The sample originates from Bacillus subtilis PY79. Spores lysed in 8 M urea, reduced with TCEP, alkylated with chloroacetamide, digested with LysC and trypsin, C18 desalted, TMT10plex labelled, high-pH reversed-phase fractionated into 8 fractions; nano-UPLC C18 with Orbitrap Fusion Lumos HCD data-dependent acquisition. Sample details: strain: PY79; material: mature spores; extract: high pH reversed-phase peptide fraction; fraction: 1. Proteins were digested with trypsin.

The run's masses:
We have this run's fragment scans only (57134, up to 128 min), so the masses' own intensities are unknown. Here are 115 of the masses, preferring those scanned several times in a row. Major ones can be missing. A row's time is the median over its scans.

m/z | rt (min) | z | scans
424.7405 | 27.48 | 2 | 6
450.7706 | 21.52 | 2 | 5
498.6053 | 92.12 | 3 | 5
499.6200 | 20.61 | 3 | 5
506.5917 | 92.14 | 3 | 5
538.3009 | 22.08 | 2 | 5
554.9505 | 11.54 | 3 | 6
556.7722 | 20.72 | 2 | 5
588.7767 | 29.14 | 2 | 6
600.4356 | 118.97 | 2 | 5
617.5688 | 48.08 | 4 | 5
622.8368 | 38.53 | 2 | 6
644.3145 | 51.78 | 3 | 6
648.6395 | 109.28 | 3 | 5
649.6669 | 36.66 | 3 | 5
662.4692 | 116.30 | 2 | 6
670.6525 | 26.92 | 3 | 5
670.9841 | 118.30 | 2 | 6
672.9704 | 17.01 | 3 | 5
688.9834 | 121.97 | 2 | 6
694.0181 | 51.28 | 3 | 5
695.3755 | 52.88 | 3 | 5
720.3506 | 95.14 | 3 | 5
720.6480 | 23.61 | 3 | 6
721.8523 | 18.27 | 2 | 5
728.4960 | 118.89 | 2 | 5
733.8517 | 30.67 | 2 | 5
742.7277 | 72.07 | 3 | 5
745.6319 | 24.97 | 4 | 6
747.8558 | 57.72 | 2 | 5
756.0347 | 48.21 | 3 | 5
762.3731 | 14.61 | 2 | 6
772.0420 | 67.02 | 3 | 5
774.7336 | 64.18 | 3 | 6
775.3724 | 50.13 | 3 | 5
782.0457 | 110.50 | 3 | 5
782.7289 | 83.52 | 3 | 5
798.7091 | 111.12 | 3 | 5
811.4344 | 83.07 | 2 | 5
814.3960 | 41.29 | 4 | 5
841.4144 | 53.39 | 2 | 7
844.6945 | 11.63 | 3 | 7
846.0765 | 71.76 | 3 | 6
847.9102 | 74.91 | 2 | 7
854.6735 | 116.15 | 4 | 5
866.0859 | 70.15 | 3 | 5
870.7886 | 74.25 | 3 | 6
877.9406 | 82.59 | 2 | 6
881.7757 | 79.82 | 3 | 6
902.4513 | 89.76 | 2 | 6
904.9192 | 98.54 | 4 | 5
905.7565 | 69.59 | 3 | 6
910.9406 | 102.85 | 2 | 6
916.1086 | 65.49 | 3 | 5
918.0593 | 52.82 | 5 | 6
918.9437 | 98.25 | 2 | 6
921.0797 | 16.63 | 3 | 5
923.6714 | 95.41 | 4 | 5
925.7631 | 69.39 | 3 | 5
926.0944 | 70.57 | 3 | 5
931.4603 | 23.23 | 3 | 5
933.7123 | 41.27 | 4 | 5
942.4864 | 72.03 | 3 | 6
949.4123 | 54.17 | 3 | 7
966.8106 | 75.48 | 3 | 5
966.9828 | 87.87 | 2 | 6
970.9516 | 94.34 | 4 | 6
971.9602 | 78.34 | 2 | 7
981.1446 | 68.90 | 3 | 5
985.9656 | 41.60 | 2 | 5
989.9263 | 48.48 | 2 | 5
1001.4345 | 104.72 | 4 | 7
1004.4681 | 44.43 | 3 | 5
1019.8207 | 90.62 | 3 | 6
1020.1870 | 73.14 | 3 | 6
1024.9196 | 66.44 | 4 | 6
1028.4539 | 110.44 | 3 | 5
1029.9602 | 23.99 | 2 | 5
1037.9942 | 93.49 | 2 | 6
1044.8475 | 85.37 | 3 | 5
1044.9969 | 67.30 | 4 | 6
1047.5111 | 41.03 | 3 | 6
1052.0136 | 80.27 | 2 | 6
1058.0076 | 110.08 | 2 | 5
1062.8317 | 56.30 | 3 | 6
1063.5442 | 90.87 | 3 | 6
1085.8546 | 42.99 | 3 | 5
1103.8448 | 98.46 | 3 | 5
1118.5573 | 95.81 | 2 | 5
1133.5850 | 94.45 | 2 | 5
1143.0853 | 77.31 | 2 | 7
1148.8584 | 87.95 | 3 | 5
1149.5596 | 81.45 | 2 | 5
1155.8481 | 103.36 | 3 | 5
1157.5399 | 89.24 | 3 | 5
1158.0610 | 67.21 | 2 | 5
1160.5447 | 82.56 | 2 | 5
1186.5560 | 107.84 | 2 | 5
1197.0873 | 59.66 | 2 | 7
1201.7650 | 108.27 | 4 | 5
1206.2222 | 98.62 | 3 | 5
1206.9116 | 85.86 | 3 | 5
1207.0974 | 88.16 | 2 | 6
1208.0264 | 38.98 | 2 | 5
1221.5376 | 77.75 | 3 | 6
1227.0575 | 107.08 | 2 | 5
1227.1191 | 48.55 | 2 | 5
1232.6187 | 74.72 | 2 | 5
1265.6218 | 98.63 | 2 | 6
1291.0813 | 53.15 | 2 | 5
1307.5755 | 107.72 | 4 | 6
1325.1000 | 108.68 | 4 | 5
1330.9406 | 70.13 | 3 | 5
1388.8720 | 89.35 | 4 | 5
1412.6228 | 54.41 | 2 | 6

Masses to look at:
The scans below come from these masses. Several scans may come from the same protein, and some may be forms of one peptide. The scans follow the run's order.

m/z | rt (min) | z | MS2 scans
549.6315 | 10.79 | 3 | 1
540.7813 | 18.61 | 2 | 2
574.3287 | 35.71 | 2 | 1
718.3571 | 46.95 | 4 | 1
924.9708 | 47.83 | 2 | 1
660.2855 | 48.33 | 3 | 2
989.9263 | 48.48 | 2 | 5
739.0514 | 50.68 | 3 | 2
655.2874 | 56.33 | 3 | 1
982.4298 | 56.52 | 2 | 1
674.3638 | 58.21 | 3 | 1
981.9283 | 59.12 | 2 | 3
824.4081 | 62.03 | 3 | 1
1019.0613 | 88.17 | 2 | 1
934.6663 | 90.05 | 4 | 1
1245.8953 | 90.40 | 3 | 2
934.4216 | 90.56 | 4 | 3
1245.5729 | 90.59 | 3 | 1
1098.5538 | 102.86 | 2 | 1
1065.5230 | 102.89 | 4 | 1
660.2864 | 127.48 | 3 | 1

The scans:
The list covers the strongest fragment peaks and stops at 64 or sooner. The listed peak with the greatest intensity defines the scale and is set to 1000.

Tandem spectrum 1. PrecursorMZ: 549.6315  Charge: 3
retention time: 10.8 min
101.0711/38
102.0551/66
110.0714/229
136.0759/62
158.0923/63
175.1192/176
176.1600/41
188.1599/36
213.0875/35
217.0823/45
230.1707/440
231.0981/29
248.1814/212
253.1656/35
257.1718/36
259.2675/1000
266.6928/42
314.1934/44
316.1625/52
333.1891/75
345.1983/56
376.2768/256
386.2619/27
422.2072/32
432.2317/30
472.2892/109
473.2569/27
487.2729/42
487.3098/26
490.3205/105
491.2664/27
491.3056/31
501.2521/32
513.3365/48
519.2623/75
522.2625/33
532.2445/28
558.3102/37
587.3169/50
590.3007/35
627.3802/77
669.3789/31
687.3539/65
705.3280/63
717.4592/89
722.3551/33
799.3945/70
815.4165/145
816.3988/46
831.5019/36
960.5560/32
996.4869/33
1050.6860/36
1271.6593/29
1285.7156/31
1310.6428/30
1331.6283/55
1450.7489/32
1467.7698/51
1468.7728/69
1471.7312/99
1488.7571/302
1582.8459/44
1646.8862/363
Interpreted peaks: y1 +R 175.1192, y2(2+) +K(tmt) 266.6928, y4 +AN 717.4592, y5 +N 831.5019, b2 +(tmt)-EQ 487.2729, b3 +A 558.3102, b4 +E 687.3539, b5 +E 816.3988, y1-NH3 158.0923, y9-NH3 1271.6593, p 1646.8862, immonium Q 101.0711, immonium E 102.0551, cleaved tag 230.1707
Assignment: (tmt)-EQAEENANK(tmt)R, probability 90%
Protein: ATP-dependent protease ATPase subunit ClpY (clpY, P39778)

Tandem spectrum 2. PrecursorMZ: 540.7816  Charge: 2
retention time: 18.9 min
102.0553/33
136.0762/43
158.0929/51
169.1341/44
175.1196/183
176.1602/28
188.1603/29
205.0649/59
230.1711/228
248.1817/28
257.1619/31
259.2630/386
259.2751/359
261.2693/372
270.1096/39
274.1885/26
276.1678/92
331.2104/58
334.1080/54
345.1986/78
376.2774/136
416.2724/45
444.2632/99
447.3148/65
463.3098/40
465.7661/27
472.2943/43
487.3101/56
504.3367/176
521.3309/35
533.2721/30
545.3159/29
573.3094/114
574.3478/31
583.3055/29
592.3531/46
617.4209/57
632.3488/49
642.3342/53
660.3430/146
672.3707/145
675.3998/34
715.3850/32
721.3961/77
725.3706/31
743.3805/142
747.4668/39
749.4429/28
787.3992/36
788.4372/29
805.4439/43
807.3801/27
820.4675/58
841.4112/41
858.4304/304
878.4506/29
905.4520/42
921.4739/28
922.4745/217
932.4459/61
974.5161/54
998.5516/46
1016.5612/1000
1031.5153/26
Interpreted peaks: y1 +R 175.1196, y2 +V 274.1885, b1 +(tmt)-D 345.1986, b2 +V 444.2632, b3 +E 573.3094, b4 +S 660.3430, b5 +M(ox) 807.3801, y1-NH3 158.0929, y2-NH3 257.1619, y6-CH4SO 672.3707, b4-H2O 642.3342, b5-CH4SO 743.3805, a2 416.2724, a3 545.3159, a4 632.3488, immonium E 102.0553, cleaved tag 230.1711
Assignment: (tmt)-DVESM(ox)VR, probability 90%
Protein: ATP-dependent protease ATPase subunit ClpY (clpY, P39778)

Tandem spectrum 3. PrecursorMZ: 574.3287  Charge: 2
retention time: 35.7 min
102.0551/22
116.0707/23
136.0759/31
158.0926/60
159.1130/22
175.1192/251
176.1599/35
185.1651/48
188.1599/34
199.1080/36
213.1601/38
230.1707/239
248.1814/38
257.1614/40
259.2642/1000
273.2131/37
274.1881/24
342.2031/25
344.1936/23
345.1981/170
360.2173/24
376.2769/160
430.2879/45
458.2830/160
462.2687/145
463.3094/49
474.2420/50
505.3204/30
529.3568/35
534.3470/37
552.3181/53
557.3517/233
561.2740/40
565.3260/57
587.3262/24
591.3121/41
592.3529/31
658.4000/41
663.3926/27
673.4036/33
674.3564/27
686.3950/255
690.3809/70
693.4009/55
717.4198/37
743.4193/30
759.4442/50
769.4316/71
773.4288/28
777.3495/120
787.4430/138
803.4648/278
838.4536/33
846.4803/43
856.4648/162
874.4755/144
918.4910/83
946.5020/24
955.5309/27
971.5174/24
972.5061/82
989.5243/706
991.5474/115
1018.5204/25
Interpreted peaks: y1 +R 175.1192, y2 +V 274.1881, y4 +TS 462.2687, y5 +E 591.3121, y6 +V 690.3809, y7 +L 803.4648, b1 +(tmt)-D 345.1981, b2 +L 458.2830, b3 +V 557.3517, b4 +E 686.3950, b5 +T 787.4430, b6 +S 874.4755, y1-NH3 158.0926, y2-NH3 257.1614, y3-NH3 344.1936, b5-H2O 769.4316, b6-H2O 856.4648, b7-H2O 955.5309, a2 430.2879, a3 529.3568, a4 658.4000, a5 759.4442, a6 846.4803, p-H2O(2+) 565.3260, int LVE 342.2031, immonium E 102.0551, cleaved tag 230.1707
Assignment: (tmt)-DLVETSVR, probability 99%
Protein: ATP-dependent protease ATPase subunit ClpY (clpY, P39778)

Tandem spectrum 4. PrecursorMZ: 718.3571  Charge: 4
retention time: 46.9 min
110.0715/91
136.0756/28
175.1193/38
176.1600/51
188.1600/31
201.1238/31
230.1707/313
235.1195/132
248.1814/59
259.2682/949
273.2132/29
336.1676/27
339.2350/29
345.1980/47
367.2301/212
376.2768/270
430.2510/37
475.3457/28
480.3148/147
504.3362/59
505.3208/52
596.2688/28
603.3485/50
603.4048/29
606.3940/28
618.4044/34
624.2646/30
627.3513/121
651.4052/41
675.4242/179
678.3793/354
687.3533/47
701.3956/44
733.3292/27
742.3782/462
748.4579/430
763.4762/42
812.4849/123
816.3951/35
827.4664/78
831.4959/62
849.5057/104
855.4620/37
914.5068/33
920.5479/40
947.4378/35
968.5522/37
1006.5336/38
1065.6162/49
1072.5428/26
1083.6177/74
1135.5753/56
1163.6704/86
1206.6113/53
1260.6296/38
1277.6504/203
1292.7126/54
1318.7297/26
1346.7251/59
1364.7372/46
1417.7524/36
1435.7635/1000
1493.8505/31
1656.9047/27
Interpreted peaks: y1 +K(tmt) 376.2768, y2 +Q 504.3362, y3 +F 651.4052, y4 +P 748.4579, y5 +T 849.5057, y7 +PH 1083.6177, b1 +(tmt)-H 367.2301, b2 +I 480.3148, b3 +M(ox) 627.3513, b4 +D 742.3782, b5 +I 855.4620, y5-H2O 831.4959, y6-H2O 968.5522, y7-H2O 1065.6162, b4-CH4SO 678.3793, a1 339.2350, a5 827.4664, int PHT 336.1676, immonium H 110.0715, cleaved tag 230.1707
Assignment: (tmt)-HIM(ox)DIQDTDENTEPHTPFQK(tmt), probability 99%
Protein: Protein translocase subunit SecDF (secDF, O32047)

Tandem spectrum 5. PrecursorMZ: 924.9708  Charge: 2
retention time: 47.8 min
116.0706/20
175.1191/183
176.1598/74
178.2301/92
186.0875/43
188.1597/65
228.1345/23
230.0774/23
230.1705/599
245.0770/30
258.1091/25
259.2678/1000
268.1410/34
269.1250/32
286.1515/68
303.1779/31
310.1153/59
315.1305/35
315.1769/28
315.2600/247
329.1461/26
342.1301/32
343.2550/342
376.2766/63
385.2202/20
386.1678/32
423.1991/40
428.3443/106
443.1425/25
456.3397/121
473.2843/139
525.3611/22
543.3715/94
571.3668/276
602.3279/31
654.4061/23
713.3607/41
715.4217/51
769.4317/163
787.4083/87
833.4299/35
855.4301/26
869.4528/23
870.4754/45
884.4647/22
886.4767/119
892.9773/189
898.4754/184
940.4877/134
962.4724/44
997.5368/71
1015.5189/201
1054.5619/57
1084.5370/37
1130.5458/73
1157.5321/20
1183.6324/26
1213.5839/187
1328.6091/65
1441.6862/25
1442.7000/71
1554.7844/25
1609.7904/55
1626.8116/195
Interpreted peaks: y1 +R 175.1191, y2 +Q 303.1779, y4 +AV 473.2843, y5 +E 602.3279, y7 +GQ 787.4083, y8 +V 886.4767, y9 +E 1015.5189, y10 +D 1130.5458, b1 +(tmt)-L 343.2550, b2 +I 456.3397, b3 +D 571.3668, b5 +M(ox)D 833.4299, b6 +E 962.4724, y2-NH3 286.1515, y3-NH3 385.2202, y6-NH3 713.3607, y8-NH3 869.4528, y11-CH4SO 1213.5839, y12-CH4SO 1328.6091, y13-CH4SO 1441.6862, b4-CH4SO 654.4061, b5-CH4SO 769.4317, b6-CH4SO 898.4754, b7-CH4SO 997.5368, b8-CH4SO 1054.5619, a1 315.2600, a2 428.3443, a3 543.3715, int GQE 315.1305, int QEA 329.1461, int GQEA 386.1678, cleaved tag 230.1705, y13-CH4SO 13C 1442.7000
Assignment: (tmt)-LIDM(ox)DEVGQEAVQR picked at isotope +1, probability 99%
Protein: ATP-dependent protease ATPase subunit ClpY (clpY, P39778)

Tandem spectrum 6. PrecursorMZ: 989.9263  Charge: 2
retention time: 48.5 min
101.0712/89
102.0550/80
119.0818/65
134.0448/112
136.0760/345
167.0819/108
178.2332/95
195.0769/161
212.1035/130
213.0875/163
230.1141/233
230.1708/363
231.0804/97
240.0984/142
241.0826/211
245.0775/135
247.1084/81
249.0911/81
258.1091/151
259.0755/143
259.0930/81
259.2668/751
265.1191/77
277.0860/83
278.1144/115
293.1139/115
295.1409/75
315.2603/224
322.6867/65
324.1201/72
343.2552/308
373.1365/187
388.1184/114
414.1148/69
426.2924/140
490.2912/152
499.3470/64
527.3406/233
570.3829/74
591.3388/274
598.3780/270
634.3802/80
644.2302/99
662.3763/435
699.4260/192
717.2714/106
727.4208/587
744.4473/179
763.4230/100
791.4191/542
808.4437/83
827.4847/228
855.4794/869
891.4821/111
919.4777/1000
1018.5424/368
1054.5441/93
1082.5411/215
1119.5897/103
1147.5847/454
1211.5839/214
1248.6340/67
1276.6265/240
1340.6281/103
Interpreted peaks: y1 +D 134.0448, b1 +(tmt)-L 343.2552, b2 +M(ox) 490.2912, b3 +T 591.3388, b4 +A 662.3763, b5 +E 791.4191, b6 +Q 919.4777, b7 +Y 1082.5411, b8 +E 1211.5839, b9 +E 1340.6281, y2-H2O 245.0775, y3-H2O 373.1365, b2-CH4SO 426.2924, b3-CH4SO 527.3406, b4-CH4SO 598.3780, b5-CH4SO 727.4208, b6-CH4SO 855.4794, b7-CH4SO 1018.5424, b8-CH4SO 1147.5847, b9-CH4SO 1276.6265, a1 315.2603, a4 634.3802, a5 763.4230, a6 891.4821, a7 1054.5441, immonium Q 101.0712, immonium E 102.0550, immonium Y 136.0760, cleaved tag 230.1708
Assignment: (tmt)-LM(ox)TAEQYEEM(ox)TQED, probability 99%
Protein: Glycine cleavage system H protein (gcvH, O32174)

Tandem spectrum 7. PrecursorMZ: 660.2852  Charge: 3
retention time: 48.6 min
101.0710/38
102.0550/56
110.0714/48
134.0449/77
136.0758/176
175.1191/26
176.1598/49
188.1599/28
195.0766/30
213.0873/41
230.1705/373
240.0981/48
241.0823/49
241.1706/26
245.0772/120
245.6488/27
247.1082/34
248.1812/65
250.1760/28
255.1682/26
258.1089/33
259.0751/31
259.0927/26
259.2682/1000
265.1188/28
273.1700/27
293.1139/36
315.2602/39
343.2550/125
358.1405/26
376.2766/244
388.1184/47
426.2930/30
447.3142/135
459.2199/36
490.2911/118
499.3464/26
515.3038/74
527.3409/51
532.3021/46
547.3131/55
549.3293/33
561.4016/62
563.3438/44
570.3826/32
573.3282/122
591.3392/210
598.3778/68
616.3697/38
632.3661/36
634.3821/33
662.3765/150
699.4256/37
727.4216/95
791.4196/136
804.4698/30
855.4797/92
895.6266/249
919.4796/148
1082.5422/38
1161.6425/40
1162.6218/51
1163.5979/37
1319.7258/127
Same neutral mass as scan 6, at another charge and at about the same time. The peaks in common include scan 6's b1, b2, b3, b4, b5, b6, b7 and y1.
Interpreted peaks: y1 +D 134.0449, b1 +(tmt)-L 343.2550, b2 +M(ox) 490.2911, b3 +T 591.3392, b4 +A 662.3765, b5 +E 791.4196, b6 +Q 919.4796, b7 +Y 1082.5422, y2-H2O 245.0772, b2-CH4SO 426.2930, b3-CH4SO 527.3409, b3-H2O 573.3282, b4-CH4SO 598.3778, b5-CH4SO 727.4216, b6-CH4SO 855.4797, a1 315.2602, a3 563.3438, a4 634.3821, immonium Q 101.0710, immonium E 102.0550, immonium Y 136.0758, cleaved tag 230.1705
Assignment: (tmt)-LM(ox)TAEQYEEM(ox)TQED, probability 99%
Protein: Glycine cleavage system H protein (gcvH, O32174)

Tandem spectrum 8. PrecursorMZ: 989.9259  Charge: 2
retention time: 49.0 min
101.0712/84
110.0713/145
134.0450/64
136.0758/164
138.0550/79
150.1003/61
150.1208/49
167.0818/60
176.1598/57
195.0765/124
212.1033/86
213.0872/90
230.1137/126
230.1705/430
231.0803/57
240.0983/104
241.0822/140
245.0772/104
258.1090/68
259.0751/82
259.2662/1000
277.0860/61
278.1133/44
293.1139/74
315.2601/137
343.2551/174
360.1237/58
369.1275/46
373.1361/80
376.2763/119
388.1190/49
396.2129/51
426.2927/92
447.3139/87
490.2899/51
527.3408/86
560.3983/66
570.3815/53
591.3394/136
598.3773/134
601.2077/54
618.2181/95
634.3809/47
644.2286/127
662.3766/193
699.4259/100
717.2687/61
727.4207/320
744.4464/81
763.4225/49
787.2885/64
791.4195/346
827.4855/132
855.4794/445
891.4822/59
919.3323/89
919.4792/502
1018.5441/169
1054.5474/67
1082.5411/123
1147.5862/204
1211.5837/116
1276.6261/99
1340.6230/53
Same precursor as scan 6. Shared peaks include scan 6's b3, b4, b5, b6, b7, b8, b9 and y1.
Interpreted peaks: y1 +D 134.0450, b1 +(tmt)-L 343.2551, b2 +M(ox) 490.2899, b3 +T 591.3394, b4 +A 662.3766, b5 +E 791.4195, b6 +Q 919.4792, b7 +Y 1082.5411, b8 +E 1211.5837, b9 +E 1340.6230, y2-H2O 245.0772, y3-H2O 373.1361, b2-CH4SO 426.2927, b3-CH4SO 527.3408, b4-CH4SO 598.3773, b5-CH4SO 727.4207, b6-CH4SO 855.4794, b7-CH4SO 1018.5441, b8-CH4SO 1147.5862, b9-CH4SO 1276.6261, a1 315.2601, a4 634.3809, a5 763.4225, a6 891.4822, a7 1054.5474, immonium Q 101.0712, immonium Y 136.0758, cleaved tag 230.1705
Assignment: (tmt)-LM(ox)TAEQYEEM(ox)TQED, probability 99%
Protein: Glycine cleavage system H protein (gcvH, O32174)

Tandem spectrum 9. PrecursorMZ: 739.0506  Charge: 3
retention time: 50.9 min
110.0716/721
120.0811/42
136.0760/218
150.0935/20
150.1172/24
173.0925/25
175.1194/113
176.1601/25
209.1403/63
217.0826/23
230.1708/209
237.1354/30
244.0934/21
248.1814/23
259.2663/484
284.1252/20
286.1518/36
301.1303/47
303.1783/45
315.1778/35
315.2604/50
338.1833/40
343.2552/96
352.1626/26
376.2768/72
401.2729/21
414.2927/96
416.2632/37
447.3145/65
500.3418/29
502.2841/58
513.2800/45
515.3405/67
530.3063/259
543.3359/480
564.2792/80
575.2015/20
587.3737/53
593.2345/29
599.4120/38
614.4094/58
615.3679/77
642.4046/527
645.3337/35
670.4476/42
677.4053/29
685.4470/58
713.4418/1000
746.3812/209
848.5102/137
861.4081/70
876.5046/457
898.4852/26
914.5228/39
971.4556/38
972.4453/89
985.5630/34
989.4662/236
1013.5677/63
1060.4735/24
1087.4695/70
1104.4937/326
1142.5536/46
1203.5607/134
Interpreted peaks: y1 +R 175.1194, y3 +GA 303.1783, y4 +I 416.2632, y5 +N 530.3063, y6 +D 645.3337, y7 +T 746.3812, y8 +D 861.4081, y9 +Q 989.4662, b1 +(tmt)-I 343.2552, b2 +A 414.2927, b3 +E 543.3359, b4 +V 642.4046, b5 +A 713.4418, b6 +Y 876.5046, b7 +H 1013.5677, y3-NH3 286.1518, y5-NH3 513.2800, y9-H2O 971.4556, y9-NH3 972.4453, a1 315.2604, a3 515.3405, a4 614.4094, a5 685.4470, a6 848.5102, int HV-CO 209.1403, int DT 217.0826, int HV 237.1354, int QD 244.0934, int YH 301.1303, immonium H 110.0716, immonium Y 136.0760, cleaved tag 230.1708
Assignment: (tmt)-IAEVAYHVNQDTDNIGAR, probability 99%
Protein: ATP-dependent protease ATPase subunit ClpY (clpY, P39778)

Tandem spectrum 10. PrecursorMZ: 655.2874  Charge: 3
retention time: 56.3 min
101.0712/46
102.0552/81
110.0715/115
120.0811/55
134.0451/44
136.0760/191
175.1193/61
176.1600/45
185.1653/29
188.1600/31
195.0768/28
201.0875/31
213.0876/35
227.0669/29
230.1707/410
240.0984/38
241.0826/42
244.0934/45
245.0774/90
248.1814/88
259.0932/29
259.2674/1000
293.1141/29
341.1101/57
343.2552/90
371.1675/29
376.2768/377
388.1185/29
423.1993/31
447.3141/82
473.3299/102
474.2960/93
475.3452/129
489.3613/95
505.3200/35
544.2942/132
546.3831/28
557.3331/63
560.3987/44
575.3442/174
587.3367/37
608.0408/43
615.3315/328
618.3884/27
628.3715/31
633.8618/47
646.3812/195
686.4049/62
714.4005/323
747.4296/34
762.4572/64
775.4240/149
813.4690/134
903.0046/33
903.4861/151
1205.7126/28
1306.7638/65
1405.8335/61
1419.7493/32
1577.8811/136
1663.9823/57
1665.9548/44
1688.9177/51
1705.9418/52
Interpreted peaks: y1 +D 134.0451, b1 +(tmt)-L 343.2552, b2 +M 474.2960, b3 +T 575.3442, b4 +A 646.3812, b5 +E 775.4240, b6 +Q 903.4861, y2-H2O 245.0774, b3-H2O 557.3331, b4-H2O 628.3715, a4 618.3884, a5 747.4296, immonium Q 101.0712, immonium E 102.0552, immonium Y 136.0760, cleaved tag 230.1707
Assignment: (tmt)-LMTAEQYEEM(ox)TQED picked at isotope +1, probability 98%
Protein: Glycine cleavage system H protein (gcvH, O32174)

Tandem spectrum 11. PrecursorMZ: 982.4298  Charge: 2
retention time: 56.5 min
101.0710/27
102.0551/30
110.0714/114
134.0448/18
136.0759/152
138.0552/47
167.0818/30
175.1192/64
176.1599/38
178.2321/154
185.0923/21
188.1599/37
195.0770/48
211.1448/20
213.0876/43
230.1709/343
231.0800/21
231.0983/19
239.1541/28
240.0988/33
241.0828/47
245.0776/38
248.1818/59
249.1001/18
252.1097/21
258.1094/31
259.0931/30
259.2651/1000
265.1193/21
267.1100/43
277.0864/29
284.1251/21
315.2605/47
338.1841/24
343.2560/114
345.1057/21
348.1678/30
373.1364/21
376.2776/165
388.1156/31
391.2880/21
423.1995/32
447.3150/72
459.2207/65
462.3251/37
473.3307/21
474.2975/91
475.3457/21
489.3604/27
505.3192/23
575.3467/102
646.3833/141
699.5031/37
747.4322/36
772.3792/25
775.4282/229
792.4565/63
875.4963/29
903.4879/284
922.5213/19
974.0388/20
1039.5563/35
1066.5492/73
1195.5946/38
Interpreted peaks: y1 +D 134.0448, b1 +(tmt)-L 343.2560, b2 +M 474.2975, b3 +T 575.3467, b4 +A 646.3833, b5 +E 775.4282, b6 +Q 903.4879, b7 +Y 1066.5492, b8 +E 1195.5946, y2-H2O 245.0776, y3-H2O 373.1364, a1 315.2605, a5 747.4322, a6 875.4963, immonium Q 101.0710, immonium E 102.0551, immonium Y 136.0759, cleaved tag 230.1709
Assignment: (tmt)-LMTAEQYEEM(ox)TQED picked at isotope +1, probability 99%
Protein: Glycine cleavage system H protein (gcvH, O32174)

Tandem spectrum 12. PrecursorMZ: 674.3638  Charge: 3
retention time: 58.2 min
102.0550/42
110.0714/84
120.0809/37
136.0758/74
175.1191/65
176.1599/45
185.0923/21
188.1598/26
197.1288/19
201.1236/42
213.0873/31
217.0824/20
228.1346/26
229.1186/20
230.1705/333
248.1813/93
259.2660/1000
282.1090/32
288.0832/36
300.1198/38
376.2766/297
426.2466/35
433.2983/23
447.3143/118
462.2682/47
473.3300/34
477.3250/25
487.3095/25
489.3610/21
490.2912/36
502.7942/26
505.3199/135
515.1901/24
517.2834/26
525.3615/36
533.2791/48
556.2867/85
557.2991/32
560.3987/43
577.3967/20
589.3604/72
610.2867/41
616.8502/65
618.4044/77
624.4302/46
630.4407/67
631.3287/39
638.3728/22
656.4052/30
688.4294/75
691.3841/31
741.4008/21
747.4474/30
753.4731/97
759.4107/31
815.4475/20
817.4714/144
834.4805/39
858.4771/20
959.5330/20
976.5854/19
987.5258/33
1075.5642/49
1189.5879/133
Interpreted peaks: y1 +K(tmt) 376.2766, y2 +E 505.3199, y3 +I 618.4044, y4 +E 747.4474, y5 +S 834.4805, b2 +(tmt)-M(ox)I 490.2912, b3 +V 589.3604, b4 +V 688.4294, b5 +E 817.4714, y2-H2O 487.3095, b3-CH4SO 525.3615, b4-CH4SO 624.4302, b5-CH4SO 753.4731, int PSD-H2O 282.1090, int PSD 300.1198, immonium E 102.0550, cleaved tag 230.1705
Assignment: (tmt)-M(ox)IVVEPSDASEIEK(tmt), probability 99%
Protein: Glycine cleavage system H protein (gcvH, O32174)

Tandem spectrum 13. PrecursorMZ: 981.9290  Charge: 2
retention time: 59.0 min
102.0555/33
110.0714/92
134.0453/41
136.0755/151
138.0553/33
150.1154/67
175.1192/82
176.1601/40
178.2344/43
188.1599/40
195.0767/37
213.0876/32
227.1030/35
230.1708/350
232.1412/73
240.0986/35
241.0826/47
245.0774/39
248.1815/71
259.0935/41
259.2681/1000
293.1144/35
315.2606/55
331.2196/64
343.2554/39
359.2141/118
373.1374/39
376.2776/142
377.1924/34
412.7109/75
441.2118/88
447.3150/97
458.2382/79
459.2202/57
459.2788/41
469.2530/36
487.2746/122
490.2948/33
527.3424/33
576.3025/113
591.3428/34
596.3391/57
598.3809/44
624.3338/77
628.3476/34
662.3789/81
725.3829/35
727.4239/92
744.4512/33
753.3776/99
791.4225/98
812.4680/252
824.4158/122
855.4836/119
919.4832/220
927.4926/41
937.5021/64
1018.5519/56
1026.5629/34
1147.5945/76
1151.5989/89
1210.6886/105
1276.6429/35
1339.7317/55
Relative to scan 7, the neutral mass is about 15.99 Da lighter. Shared peaks include that scan's b1, b2, b3, b4, b5, b6 and y1.
Interpreted peaks: y1 +D 134.0453, b1 +(tmt)-L 343.2554, b2 +M(ox) 490.2948, b3 +T 591.3428, b4 +A 662.3789, b5 +E 791.4225, b6 +Q 919.4832, y2-H2O 245.0774, y3-H2O 373.1374, b3-CH4SO 527.3424, b4-CH4SO 598.3809, b5-CH4SO 727.4239, b6-CH4SO 855.4836, b7-CH4SO 1018.5519, b8-CH4SO 1147.5945, b9-CH4SO 1276.6429, a1 315.2606, immonium E 102.0555, immonium Y 136.0755, cleaved tag 230.1708
Assignment: (tmt)-LM(ox)TAEQYEEMTQED, probability 90%
Protein: Glycine cleavage system H protein (gcvH, O32174)

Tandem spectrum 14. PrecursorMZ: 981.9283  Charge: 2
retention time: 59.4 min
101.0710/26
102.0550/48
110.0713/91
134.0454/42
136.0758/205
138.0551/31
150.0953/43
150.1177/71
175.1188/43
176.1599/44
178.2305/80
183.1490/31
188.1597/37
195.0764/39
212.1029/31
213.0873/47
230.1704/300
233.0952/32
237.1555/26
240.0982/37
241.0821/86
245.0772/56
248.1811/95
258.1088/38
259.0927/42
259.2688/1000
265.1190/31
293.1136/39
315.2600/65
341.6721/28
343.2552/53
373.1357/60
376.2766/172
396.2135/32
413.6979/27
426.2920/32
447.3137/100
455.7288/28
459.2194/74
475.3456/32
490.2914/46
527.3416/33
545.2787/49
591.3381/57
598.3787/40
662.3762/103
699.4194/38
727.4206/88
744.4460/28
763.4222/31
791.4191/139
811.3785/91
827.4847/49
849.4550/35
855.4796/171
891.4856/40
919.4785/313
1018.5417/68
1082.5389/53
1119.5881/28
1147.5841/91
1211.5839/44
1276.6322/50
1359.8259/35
The same precursor as scan 13 and at about the same time. Shared peaks include that scan's b1, b2, b3, b4, b5, b6 and y1.
Interpreted peaks: y1 +D 134.0454, b1 +(tmt)-L 343.2552, b2 +M(ox) 490.2914, b3 +T 591.3381, b4 +A 662.3762, b5 +E 791.4191, b6 +Q 919.4785, b7 +Y 1082.5389, b8 +E 1211.5839, y2-H2O 245.0772, y3-H2O 373.1357, b2-CH4SO 426.2920, b3-CH4SO 527.3416, b4-CH4SO 598.3787, b5-CH4SO 727.4206, b6-CH4SO 855.4796, b7-CH4SO 1018.5417, b8-CH4SO 1147.5841, b9-CH4SO 1276.6322, a1 315.2600, a5 763.4222, a6 891.4856, immonium Q 101.0710, immonium E 102.0550, immonium Y 136.0758, cleaved tag 230.1704
Assignment: (tmt)-LM(ox)TAEQYEEMTQED, probability 99%
Protein: Glycine cleavage system H protein (gcvH, O32174)

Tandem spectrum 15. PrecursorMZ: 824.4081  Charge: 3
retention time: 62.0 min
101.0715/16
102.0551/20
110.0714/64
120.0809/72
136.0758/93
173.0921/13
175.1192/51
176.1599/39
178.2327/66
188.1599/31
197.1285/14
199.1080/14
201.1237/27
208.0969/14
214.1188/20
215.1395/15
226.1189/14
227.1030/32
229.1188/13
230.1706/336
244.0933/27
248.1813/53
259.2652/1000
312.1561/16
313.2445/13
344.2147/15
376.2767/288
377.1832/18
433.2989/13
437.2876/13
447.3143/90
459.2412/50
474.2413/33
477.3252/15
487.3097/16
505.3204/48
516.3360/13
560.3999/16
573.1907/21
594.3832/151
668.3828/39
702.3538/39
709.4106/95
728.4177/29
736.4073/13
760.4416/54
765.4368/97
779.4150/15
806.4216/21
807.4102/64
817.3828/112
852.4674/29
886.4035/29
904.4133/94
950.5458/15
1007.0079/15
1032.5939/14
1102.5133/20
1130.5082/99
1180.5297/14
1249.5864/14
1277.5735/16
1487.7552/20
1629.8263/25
Interpreted peaks: y1 +K(tmt) 376.2767, y2 +E 505.3204, y3 +Y 668.3828, y4 +P 765.4368, y5 +S 852.4674, b2 +(tmt)-ED 474.2413, b4 +LD 702.3538, b5 +D 817.3828, b6 +S 904.4133, b8 +PE 1130.5082, b9 +F 1277.5735, y2-H2O 487.3097, b6-H2O 886.4035, a8 1102.5133, a9 1249.5864, immonium E 102.0551, immonium F 120.0809, immonium Y 136.0758, cleaved tag 230.1706
Assignment: (tmt)-EDLDDSPEFVNESPYEK(tmt), probability 90%
Protein: Glycine cleavage system H protein (gcvH, O32174)

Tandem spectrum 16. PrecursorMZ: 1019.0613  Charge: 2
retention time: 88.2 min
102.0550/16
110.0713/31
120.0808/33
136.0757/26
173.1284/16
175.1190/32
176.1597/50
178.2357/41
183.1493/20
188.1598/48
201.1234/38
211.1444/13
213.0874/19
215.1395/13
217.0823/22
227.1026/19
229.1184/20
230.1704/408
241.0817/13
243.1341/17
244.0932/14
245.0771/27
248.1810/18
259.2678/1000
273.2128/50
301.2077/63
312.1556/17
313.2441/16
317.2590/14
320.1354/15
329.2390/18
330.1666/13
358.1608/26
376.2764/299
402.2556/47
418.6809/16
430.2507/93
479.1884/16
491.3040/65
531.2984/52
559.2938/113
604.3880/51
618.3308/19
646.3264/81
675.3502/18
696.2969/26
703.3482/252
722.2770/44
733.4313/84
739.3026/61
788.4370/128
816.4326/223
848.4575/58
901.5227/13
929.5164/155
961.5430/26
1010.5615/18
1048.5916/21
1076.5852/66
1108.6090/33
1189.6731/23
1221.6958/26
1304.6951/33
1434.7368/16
Interpreted peaks: y1 +K(tmt) 376.2764, y2 +D 491.3040, y3 +I 604.3880, y4 +E 733.4313, y5 +D 848.4575, y6 +I 961.5430, y7 +F 1108.6090, y8 +I 1221.6958, b1 +(tmt)-A 301.2077, b2 +E 430.2507, b3 +E 559.2938, b4 +S 646.3264, b5 +G 703.3482, b6 +I 816.4326, b7 +I 929.5164, b8 +F 1076.5852, b9 +I 1189.6731, b10 +D 1304.6951, a1 273.2128, a2 402.2556, a3 531.2984, a4 618.3308, a5 675.3502, a6 788.4370, a7 901.5227, a8 1048.5916, int ID-CO 201.1234, int EI-CO 215.1395, int ES 217.0823, int ID 229.1184, int EI 243.1341, int DE 245.0771, int IDE 358.1608, immonium E 102.0550, immonium F 120.0808, cleaved tag 230.1704
Assignment: (tmt)-AEESGIIFIDEIDK(tmt), probability 99%
Protein: ATP-dependent protease ATPase subunit ClpY (clpY, P39778)

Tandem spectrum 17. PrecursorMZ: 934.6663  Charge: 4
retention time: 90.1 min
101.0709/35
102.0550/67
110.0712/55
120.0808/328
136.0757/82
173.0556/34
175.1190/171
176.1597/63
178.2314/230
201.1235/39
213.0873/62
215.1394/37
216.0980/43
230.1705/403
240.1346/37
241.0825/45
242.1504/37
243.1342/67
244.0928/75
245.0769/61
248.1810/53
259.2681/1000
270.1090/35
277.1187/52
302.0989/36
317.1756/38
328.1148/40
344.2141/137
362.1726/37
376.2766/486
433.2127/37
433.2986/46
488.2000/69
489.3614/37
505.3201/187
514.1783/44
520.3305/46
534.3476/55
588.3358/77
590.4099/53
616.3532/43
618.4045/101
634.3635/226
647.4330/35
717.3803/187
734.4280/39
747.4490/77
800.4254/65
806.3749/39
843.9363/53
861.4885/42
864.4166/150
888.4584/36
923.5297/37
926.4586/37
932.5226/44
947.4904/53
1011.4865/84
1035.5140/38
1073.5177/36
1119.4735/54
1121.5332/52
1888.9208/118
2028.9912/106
Interpreted peaks: y1 +K(tmt) 376.2766, y2 +E 505.3201, y3 +E 634.3635, y4 +I 747.4490, y5 +N 861.4885, y6 +A 932.5226, b1 +(tmt)-N 344.2141, b3 +PF 588.3358, b4 +E 717.3803, b5 +M(ox) 864.4166, b6 +F 1011.4865, y3-H2O 616.3532, b6-CH4SO 947.4904, int PN(deam)G 270.1090, int N(deam)GE 302.0989, int PN(deam)GED 514.1783, immonium Q 101.0709, immonium E 102.0550, immonium F 120.0808, cleaved tag 230.1705
Assignment: (tmt)-NPFEM(ox)FFGGSQ(deam)PN(deam)GEDEAESQEEANIEEK(tmt), probability 30% / (tmt)-NPFEM(ox)FFGGSQPN(deam)GEDEAESQ(deam)EEANIEEK(tmt), probability 30% / (tmt)-NPFEM(ox)FFGGSQPN(deam)GEDEAESQEEANIEEK(tmt) picked at isotope +1, probability 20%
Protein: ATP-dependent protease ATPase subunit ClpY (clpY, P39778), if the peptide is right

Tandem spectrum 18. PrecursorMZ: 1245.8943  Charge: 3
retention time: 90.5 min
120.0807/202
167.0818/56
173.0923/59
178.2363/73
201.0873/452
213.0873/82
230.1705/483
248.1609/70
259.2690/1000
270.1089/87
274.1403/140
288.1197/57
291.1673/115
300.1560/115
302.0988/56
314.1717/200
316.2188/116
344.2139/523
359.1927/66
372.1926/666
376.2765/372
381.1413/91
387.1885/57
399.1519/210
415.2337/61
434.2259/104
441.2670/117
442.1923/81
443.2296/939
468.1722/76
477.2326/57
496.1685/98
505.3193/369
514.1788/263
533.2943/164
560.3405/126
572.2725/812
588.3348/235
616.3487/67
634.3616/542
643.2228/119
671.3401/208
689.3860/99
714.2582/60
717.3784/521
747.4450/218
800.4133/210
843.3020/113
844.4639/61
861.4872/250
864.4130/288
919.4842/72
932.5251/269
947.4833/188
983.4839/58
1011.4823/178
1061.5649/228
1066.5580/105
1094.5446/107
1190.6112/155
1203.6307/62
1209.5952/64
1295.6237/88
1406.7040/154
Interpreted peaks: y1 +K(tmt) 376.2765, y2 +E 505.3193, y3 +E 634.3616, y4 +I 747.4450, y5 +N 861.4872, y6 +A 932.5251, y7 +E 1061.5649, y8 +E 1190.6112, b1 +(tmt)-N 344.2139, b2 +P 441.2670, b3 +F 588.3348, b4 +E 717.3784, b5 +M(ox) 864.4130, b6 +F 1011.4823, y3-H2O 616.3487, y5-NH3 844.4639, b5-CH4SO 800.4133, b6-CH4SO 947.4833, b7-CH4SO 1094.5446, b10-CH4SO 1295.6237, a1 316.2188, a3 560.3405, a4 689.3860, a6 983.4839, int AES-H2O 270.1089, int AES 288.1197, int GED 302.0988, immonium F 120.0807, cleaved tag 230.1705
Assignment: (tmt)-NPFEM(ox)FFGGSQPNGEDEAESQ(deam)EEANIEEK(tmt) picked at isotope +1, probability 60% / (tmt)-NPFEM(ox)FFGGSQPN(deam)GEDEAESQ(deam)EEANIEEK(tmt), probability 20% / (tmt)-NPFEM(ox)FFGGSQ(deam)PNGEDEAESQEEANIEEK(tmt) picked at isotope +1, probability 5%
Protein: ATP-dependent protease ATPase subunit ClpY (clpY, P39778)

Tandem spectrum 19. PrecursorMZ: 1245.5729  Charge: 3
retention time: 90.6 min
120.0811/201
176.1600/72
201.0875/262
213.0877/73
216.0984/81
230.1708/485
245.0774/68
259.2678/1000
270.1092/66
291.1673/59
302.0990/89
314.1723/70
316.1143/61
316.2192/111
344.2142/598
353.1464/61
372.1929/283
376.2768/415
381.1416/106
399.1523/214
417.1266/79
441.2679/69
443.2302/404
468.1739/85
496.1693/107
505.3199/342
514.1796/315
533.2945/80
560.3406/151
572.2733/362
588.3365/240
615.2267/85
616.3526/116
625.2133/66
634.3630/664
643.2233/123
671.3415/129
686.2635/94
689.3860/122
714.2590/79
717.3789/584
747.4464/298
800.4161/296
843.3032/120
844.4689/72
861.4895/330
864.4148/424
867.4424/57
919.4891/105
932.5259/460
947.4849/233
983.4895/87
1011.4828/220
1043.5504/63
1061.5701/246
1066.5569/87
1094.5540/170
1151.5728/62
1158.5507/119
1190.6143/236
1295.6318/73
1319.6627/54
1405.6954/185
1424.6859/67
Interpreted peaks: y1 +K(tmt) 376.2768, y2 +E 505.3199, y3 +E 634.3630, y4 +I 747.4464, y5 +N 861.4895, y6 +A 932.5259, y7 +E 1061.5701, y8 +E 1190.6143, y10 +SQ 1405.6954, b1 +(tmt)-N 344.2142, b2 +P 441.2679, b3 +F 588.3365, b4 +E 717.3789, b5 +M(ox) 864.4148, b6 +F 1011.4828, b7 +F 1158.5507, y3-H2O 616.3526, y5-NH3 844.4689, y7-H2O 1043.5504, b5-CH4SO 800.4161, b6-CH4SO 947.4849, b7-CH4SO 1094.5540, b8-CH4SO 1151.5728, b10-CH4SO 1295.6318, a1 316.2192, a3 560.3406, a4 689.3860, a6 983.4895, int EA 201.0875, int SQ 216.0984, int ED 245.0774, int GED 302.0990, int DEA 316.1143, immonium F 120.0811, cleaved tag 230.1708
Assignment: (tmt)-NPFEM(ox)FFGGSQPNGEDEAESQEEANIEEK(tmt) picked at isotope +1, probability 75% / (tmt)-NPFEM(ox)FFGGSQPN(deam)GEDEAESQEEANIEEK(tmt), probability 20%
Protein: ATP-dependent protease ATPase subunit ClpY (clpY, P39778)

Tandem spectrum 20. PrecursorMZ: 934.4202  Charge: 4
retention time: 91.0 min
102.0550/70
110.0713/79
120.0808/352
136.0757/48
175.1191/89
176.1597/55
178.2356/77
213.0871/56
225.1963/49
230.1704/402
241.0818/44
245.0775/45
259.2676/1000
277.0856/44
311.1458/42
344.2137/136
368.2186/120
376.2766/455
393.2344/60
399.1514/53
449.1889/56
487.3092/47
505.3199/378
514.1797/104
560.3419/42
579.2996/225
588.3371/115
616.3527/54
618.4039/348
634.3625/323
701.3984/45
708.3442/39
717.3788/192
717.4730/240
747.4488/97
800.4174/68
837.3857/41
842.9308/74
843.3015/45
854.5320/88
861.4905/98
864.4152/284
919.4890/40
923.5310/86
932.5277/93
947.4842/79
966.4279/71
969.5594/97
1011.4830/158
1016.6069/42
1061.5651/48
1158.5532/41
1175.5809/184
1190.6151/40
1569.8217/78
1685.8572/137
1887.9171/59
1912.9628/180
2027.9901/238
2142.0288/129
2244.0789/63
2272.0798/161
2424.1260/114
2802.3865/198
Interpreted peaks: y1 +K(tmt) 376.2766, y2 +E 505.3199, y3 +E 634.3625, y4 +I 747.4488, y5 +N 861.4905, y6 +A 932.5277, y7 +E 1061.5651, y8 +E 1190.6151, b1 +(tmt)-N 344.2137, b3 +PF 588.3371, b4 +E 717.3788, b5 +M(ox) 864.4152, b6 +F 1011.4830, b7 +F 1158.5532, y2-H2O 487.3092, y3-H2O 616.3527, b5-CH4SO 800.4174, b6-CH4SO 947.4842, a3 560.3419, int PN(deam)GE 399.1514, int PN(deam)GED 514.1797, immonium E 102.0550, immonium F 120.0808, cleaved tag 230.1704
Assignment: (tmt)-NPFEM(ox)FFGGSQPN(deam)GEDEAESQEEANIEEK(tmt), probability 80%
Protein: ATP-dependent protease ATPase subunit ClpY (clpY, P39778), if the peptide is right

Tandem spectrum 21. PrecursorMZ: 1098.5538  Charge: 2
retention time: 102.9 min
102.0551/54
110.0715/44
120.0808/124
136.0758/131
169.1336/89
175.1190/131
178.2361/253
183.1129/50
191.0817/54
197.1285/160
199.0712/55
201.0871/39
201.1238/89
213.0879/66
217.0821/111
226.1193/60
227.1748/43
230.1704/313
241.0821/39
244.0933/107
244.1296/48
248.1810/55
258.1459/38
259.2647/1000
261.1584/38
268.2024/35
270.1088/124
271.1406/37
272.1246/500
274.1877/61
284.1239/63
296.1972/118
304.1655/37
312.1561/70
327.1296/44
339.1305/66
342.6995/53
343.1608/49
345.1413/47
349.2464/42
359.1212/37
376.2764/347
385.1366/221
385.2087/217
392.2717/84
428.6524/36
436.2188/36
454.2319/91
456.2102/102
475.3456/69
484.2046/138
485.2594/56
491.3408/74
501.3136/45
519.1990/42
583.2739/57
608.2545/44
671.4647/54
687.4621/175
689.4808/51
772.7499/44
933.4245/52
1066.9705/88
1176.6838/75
Interpreted peaks: -
Assignment: no reliable match

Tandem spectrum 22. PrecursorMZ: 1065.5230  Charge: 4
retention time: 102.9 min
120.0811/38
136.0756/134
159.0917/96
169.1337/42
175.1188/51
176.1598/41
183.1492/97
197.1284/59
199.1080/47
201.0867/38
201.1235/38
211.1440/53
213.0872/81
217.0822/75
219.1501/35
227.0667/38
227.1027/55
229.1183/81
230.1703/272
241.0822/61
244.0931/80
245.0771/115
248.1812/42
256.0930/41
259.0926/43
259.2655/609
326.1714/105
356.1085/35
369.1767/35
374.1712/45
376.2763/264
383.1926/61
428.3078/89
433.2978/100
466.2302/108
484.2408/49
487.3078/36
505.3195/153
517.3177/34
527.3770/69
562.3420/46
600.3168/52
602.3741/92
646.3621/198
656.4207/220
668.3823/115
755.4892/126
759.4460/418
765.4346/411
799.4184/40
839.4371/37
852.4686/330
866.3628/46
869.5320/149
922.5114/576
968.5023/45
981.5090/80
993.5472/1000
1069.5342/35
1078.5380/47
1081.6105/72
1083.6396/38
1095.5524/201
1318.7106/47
Interpreted peaks: y1 +K(tmt) 376.2763, y2 +E 505.3195, y3 +Y 668.3823, y4 +P 765.4346, y5 +S 852.4686, y6 +E 981.5090, y7 +N 1095.5524, b3 +(tmt)-TVS 517.3177, b4 +E 646.3621, b5 +L 759.4460, b6 +Y 922.5114, b7 +A 993.5472, b10 +PIN(deam) 1318.7106, y2-H2O 487.3078, int PI-CO 183.1492, int PE-CO 199.1080, int TV 201.1235, int PI 211.1440, int SE 217.0822, int N(deam)E-H2O 227.0667, int PE 227.1027, int IN(deam) 229.1183, int NE 244.0931, int N(deam)E 245.0771, int PIN(deam) 326.1714, int PEF 374.1712, int PIN(deam)G 383.1926, int PIN(deam)GT 484.2408, immonium F 120.0811, immonium Y 136.0756, cleaved tag 230.1703
Assignment: (tmt)-TVSELYAPIN(deam)GTVVEVN(deam)EDLDDSPEFVNESPYEK(tmt), probability 50% / (tmt)-TVSELYAPIN(deam)GTVVEVNEDLDDSPEFVNESPYEK(tmt) picked at isotope +1, probability 40%
Protein: Glycine cleavage system H protein (gcvH, O32174)

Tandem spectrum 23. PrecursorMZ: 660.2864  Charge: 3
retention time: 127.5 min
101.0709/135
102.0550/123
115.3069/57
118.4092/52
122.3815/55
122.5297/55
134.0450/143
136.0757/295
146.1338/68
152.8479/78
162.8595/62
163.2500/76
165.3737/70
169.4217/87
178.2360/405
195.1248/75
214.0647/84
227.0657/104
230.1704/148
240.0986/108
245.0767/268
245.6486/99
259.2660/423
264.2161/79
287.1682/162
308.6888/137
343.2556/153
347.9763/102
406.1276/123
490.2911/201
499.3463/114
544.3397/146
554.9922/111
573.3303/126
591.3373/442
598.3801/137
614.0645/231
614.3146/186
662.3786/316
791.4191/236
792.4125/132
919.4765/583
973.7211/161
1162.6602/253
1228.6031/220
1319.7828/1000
The same neutral mass as scan 8, at another charge, but 78 min later. The peaks in common include that scan's b1, b2, b3, b4, b5, b6 and y1.
Interpreted peaks: y1 +D 134.0450, b1 +(tmt)-L 343.2556, b2 +M(ox) 490.2911, b3 +T 591.3373, b4 +A 662.3786, b5 +E 791.4191, b6 +Q 919.4765, y2-H2O 245.0767, b3-H2O 573.3303, b4-CH4SO 598.3801, int EEM(ox) 406.1276, immonium Q 101.0709, immonium E 102.0550, immonium Y 136.0757, cleaved tag 230.1704
Assignment: (tmt)-LM(ox)TAEQYEEM(ox)TQED, probability 99%
Protein: Glycine cleavage system H protein (gcvH, O32174)

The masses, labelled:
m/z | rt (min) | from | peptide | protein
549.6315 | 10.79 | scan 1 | (tmt)-EQAEENANK(tmt)R | clpY
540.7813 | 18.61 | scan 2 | (tmt)-DVESM(ox)VR | clpY
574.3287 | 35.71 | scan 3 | (tmt)-DLVETSVR | clpY
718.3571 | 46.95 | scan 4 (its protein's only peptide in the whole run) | (tmt)-HIM(ox)DIQDTDENTEPHTPFQK(tmt) | secDF (rests on one peptide)
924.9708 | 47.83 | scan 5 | (tmt)-LIDM(ox)DEVGQEAVQR picked at isotope +1 | clpY
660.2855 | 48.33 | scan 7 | (tmt)-LM(ox)TAEQYEEM(ox)TQED | gcvH
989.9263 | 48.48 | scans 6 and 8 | (tmt)-LM(ox)TAEQYEEM(ox)TQED | gcvH
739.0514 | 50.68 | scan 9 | (tmt)-IAEVAYHVNQDTDNIGAR | clpY
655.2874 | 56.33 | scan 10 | (tmt)-LMTAEQYEEM(ox)TQED picked at isotope +1 | gcvH
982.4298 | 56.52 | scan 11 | (tmt)-LMTAEQYEEM(ox)TQED picked at isotope +1 | gcvH
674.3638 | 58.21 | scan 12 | (tmt)-M(ox)IVVEPSDASEIEK(tmt) | gcvH
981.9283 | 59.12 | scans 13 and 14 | (tmt)-LM(ox)TAEQYEEMTQED | gcvH
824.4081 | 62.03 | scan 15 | (tmt)-EDLDDSPEFVNESPYEK(tmt) | gcvH
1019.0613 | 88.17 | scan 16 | (tmt)-AEESGIIFIDEIDK(tmt) | clpY
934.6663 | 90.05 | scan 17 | (tmt)-NPFEM(ox)FFGGSQ(deam)PN(deam)GEDEAESQEEANIEEK(tmt) (only a guess) | clpY, if the peptide is right
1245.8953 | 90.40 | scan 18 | (tmt)-NPFEM(ox)FFGGSQPNGEDEAESQ(deam)EEANIEEK(tmt) picked at isotope +1 (modification uncertain) | clpY
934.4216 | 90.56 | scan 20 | (tmt)-NPFEM(ox)FFGGSQPN(deam)GEDEAESQEEANIEEK(tmt) (uncertain) | clpY, if the peptide is right
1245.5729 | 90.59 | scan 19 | (tmt)-NPFEM(ox)FFGGSQPNGEDEAESQEEANIEEK(tmt) picked at isotope +1 (uncertain) | clpY
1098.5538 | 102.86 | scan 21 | unknown | -
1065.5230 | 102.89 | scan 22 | (tmt)-TVSELYAPIN(deam)GTVVEVN(deam)EDLDDSPEFVNESPYEK(tmt) (uncertain) | gcvH
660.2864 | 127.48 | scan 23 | (tmt)-LM(ox)TAEQYEEM(ox)TQED | gcvH

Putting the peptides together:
- Scans 1, 2, 3, 5, 9, 16, 18 and 19: 7 peptides of ATP-dependent protease ATPase subunit ClpY (clpY, P39778). These scans cover residues 97-111, 123-132, 149-177, 256-283 and 400-417 of its 467 residues. Scans 17 and 20 may belong here too.
- Scans 6, 7, 8, 10, 11, 12, 13, 14, 15, 22 and 23: 4 peptides of Glycine cleavage system H protein (gcvH, O32174). These scans cover residues 64-97 and 100-127 of its 127 residues.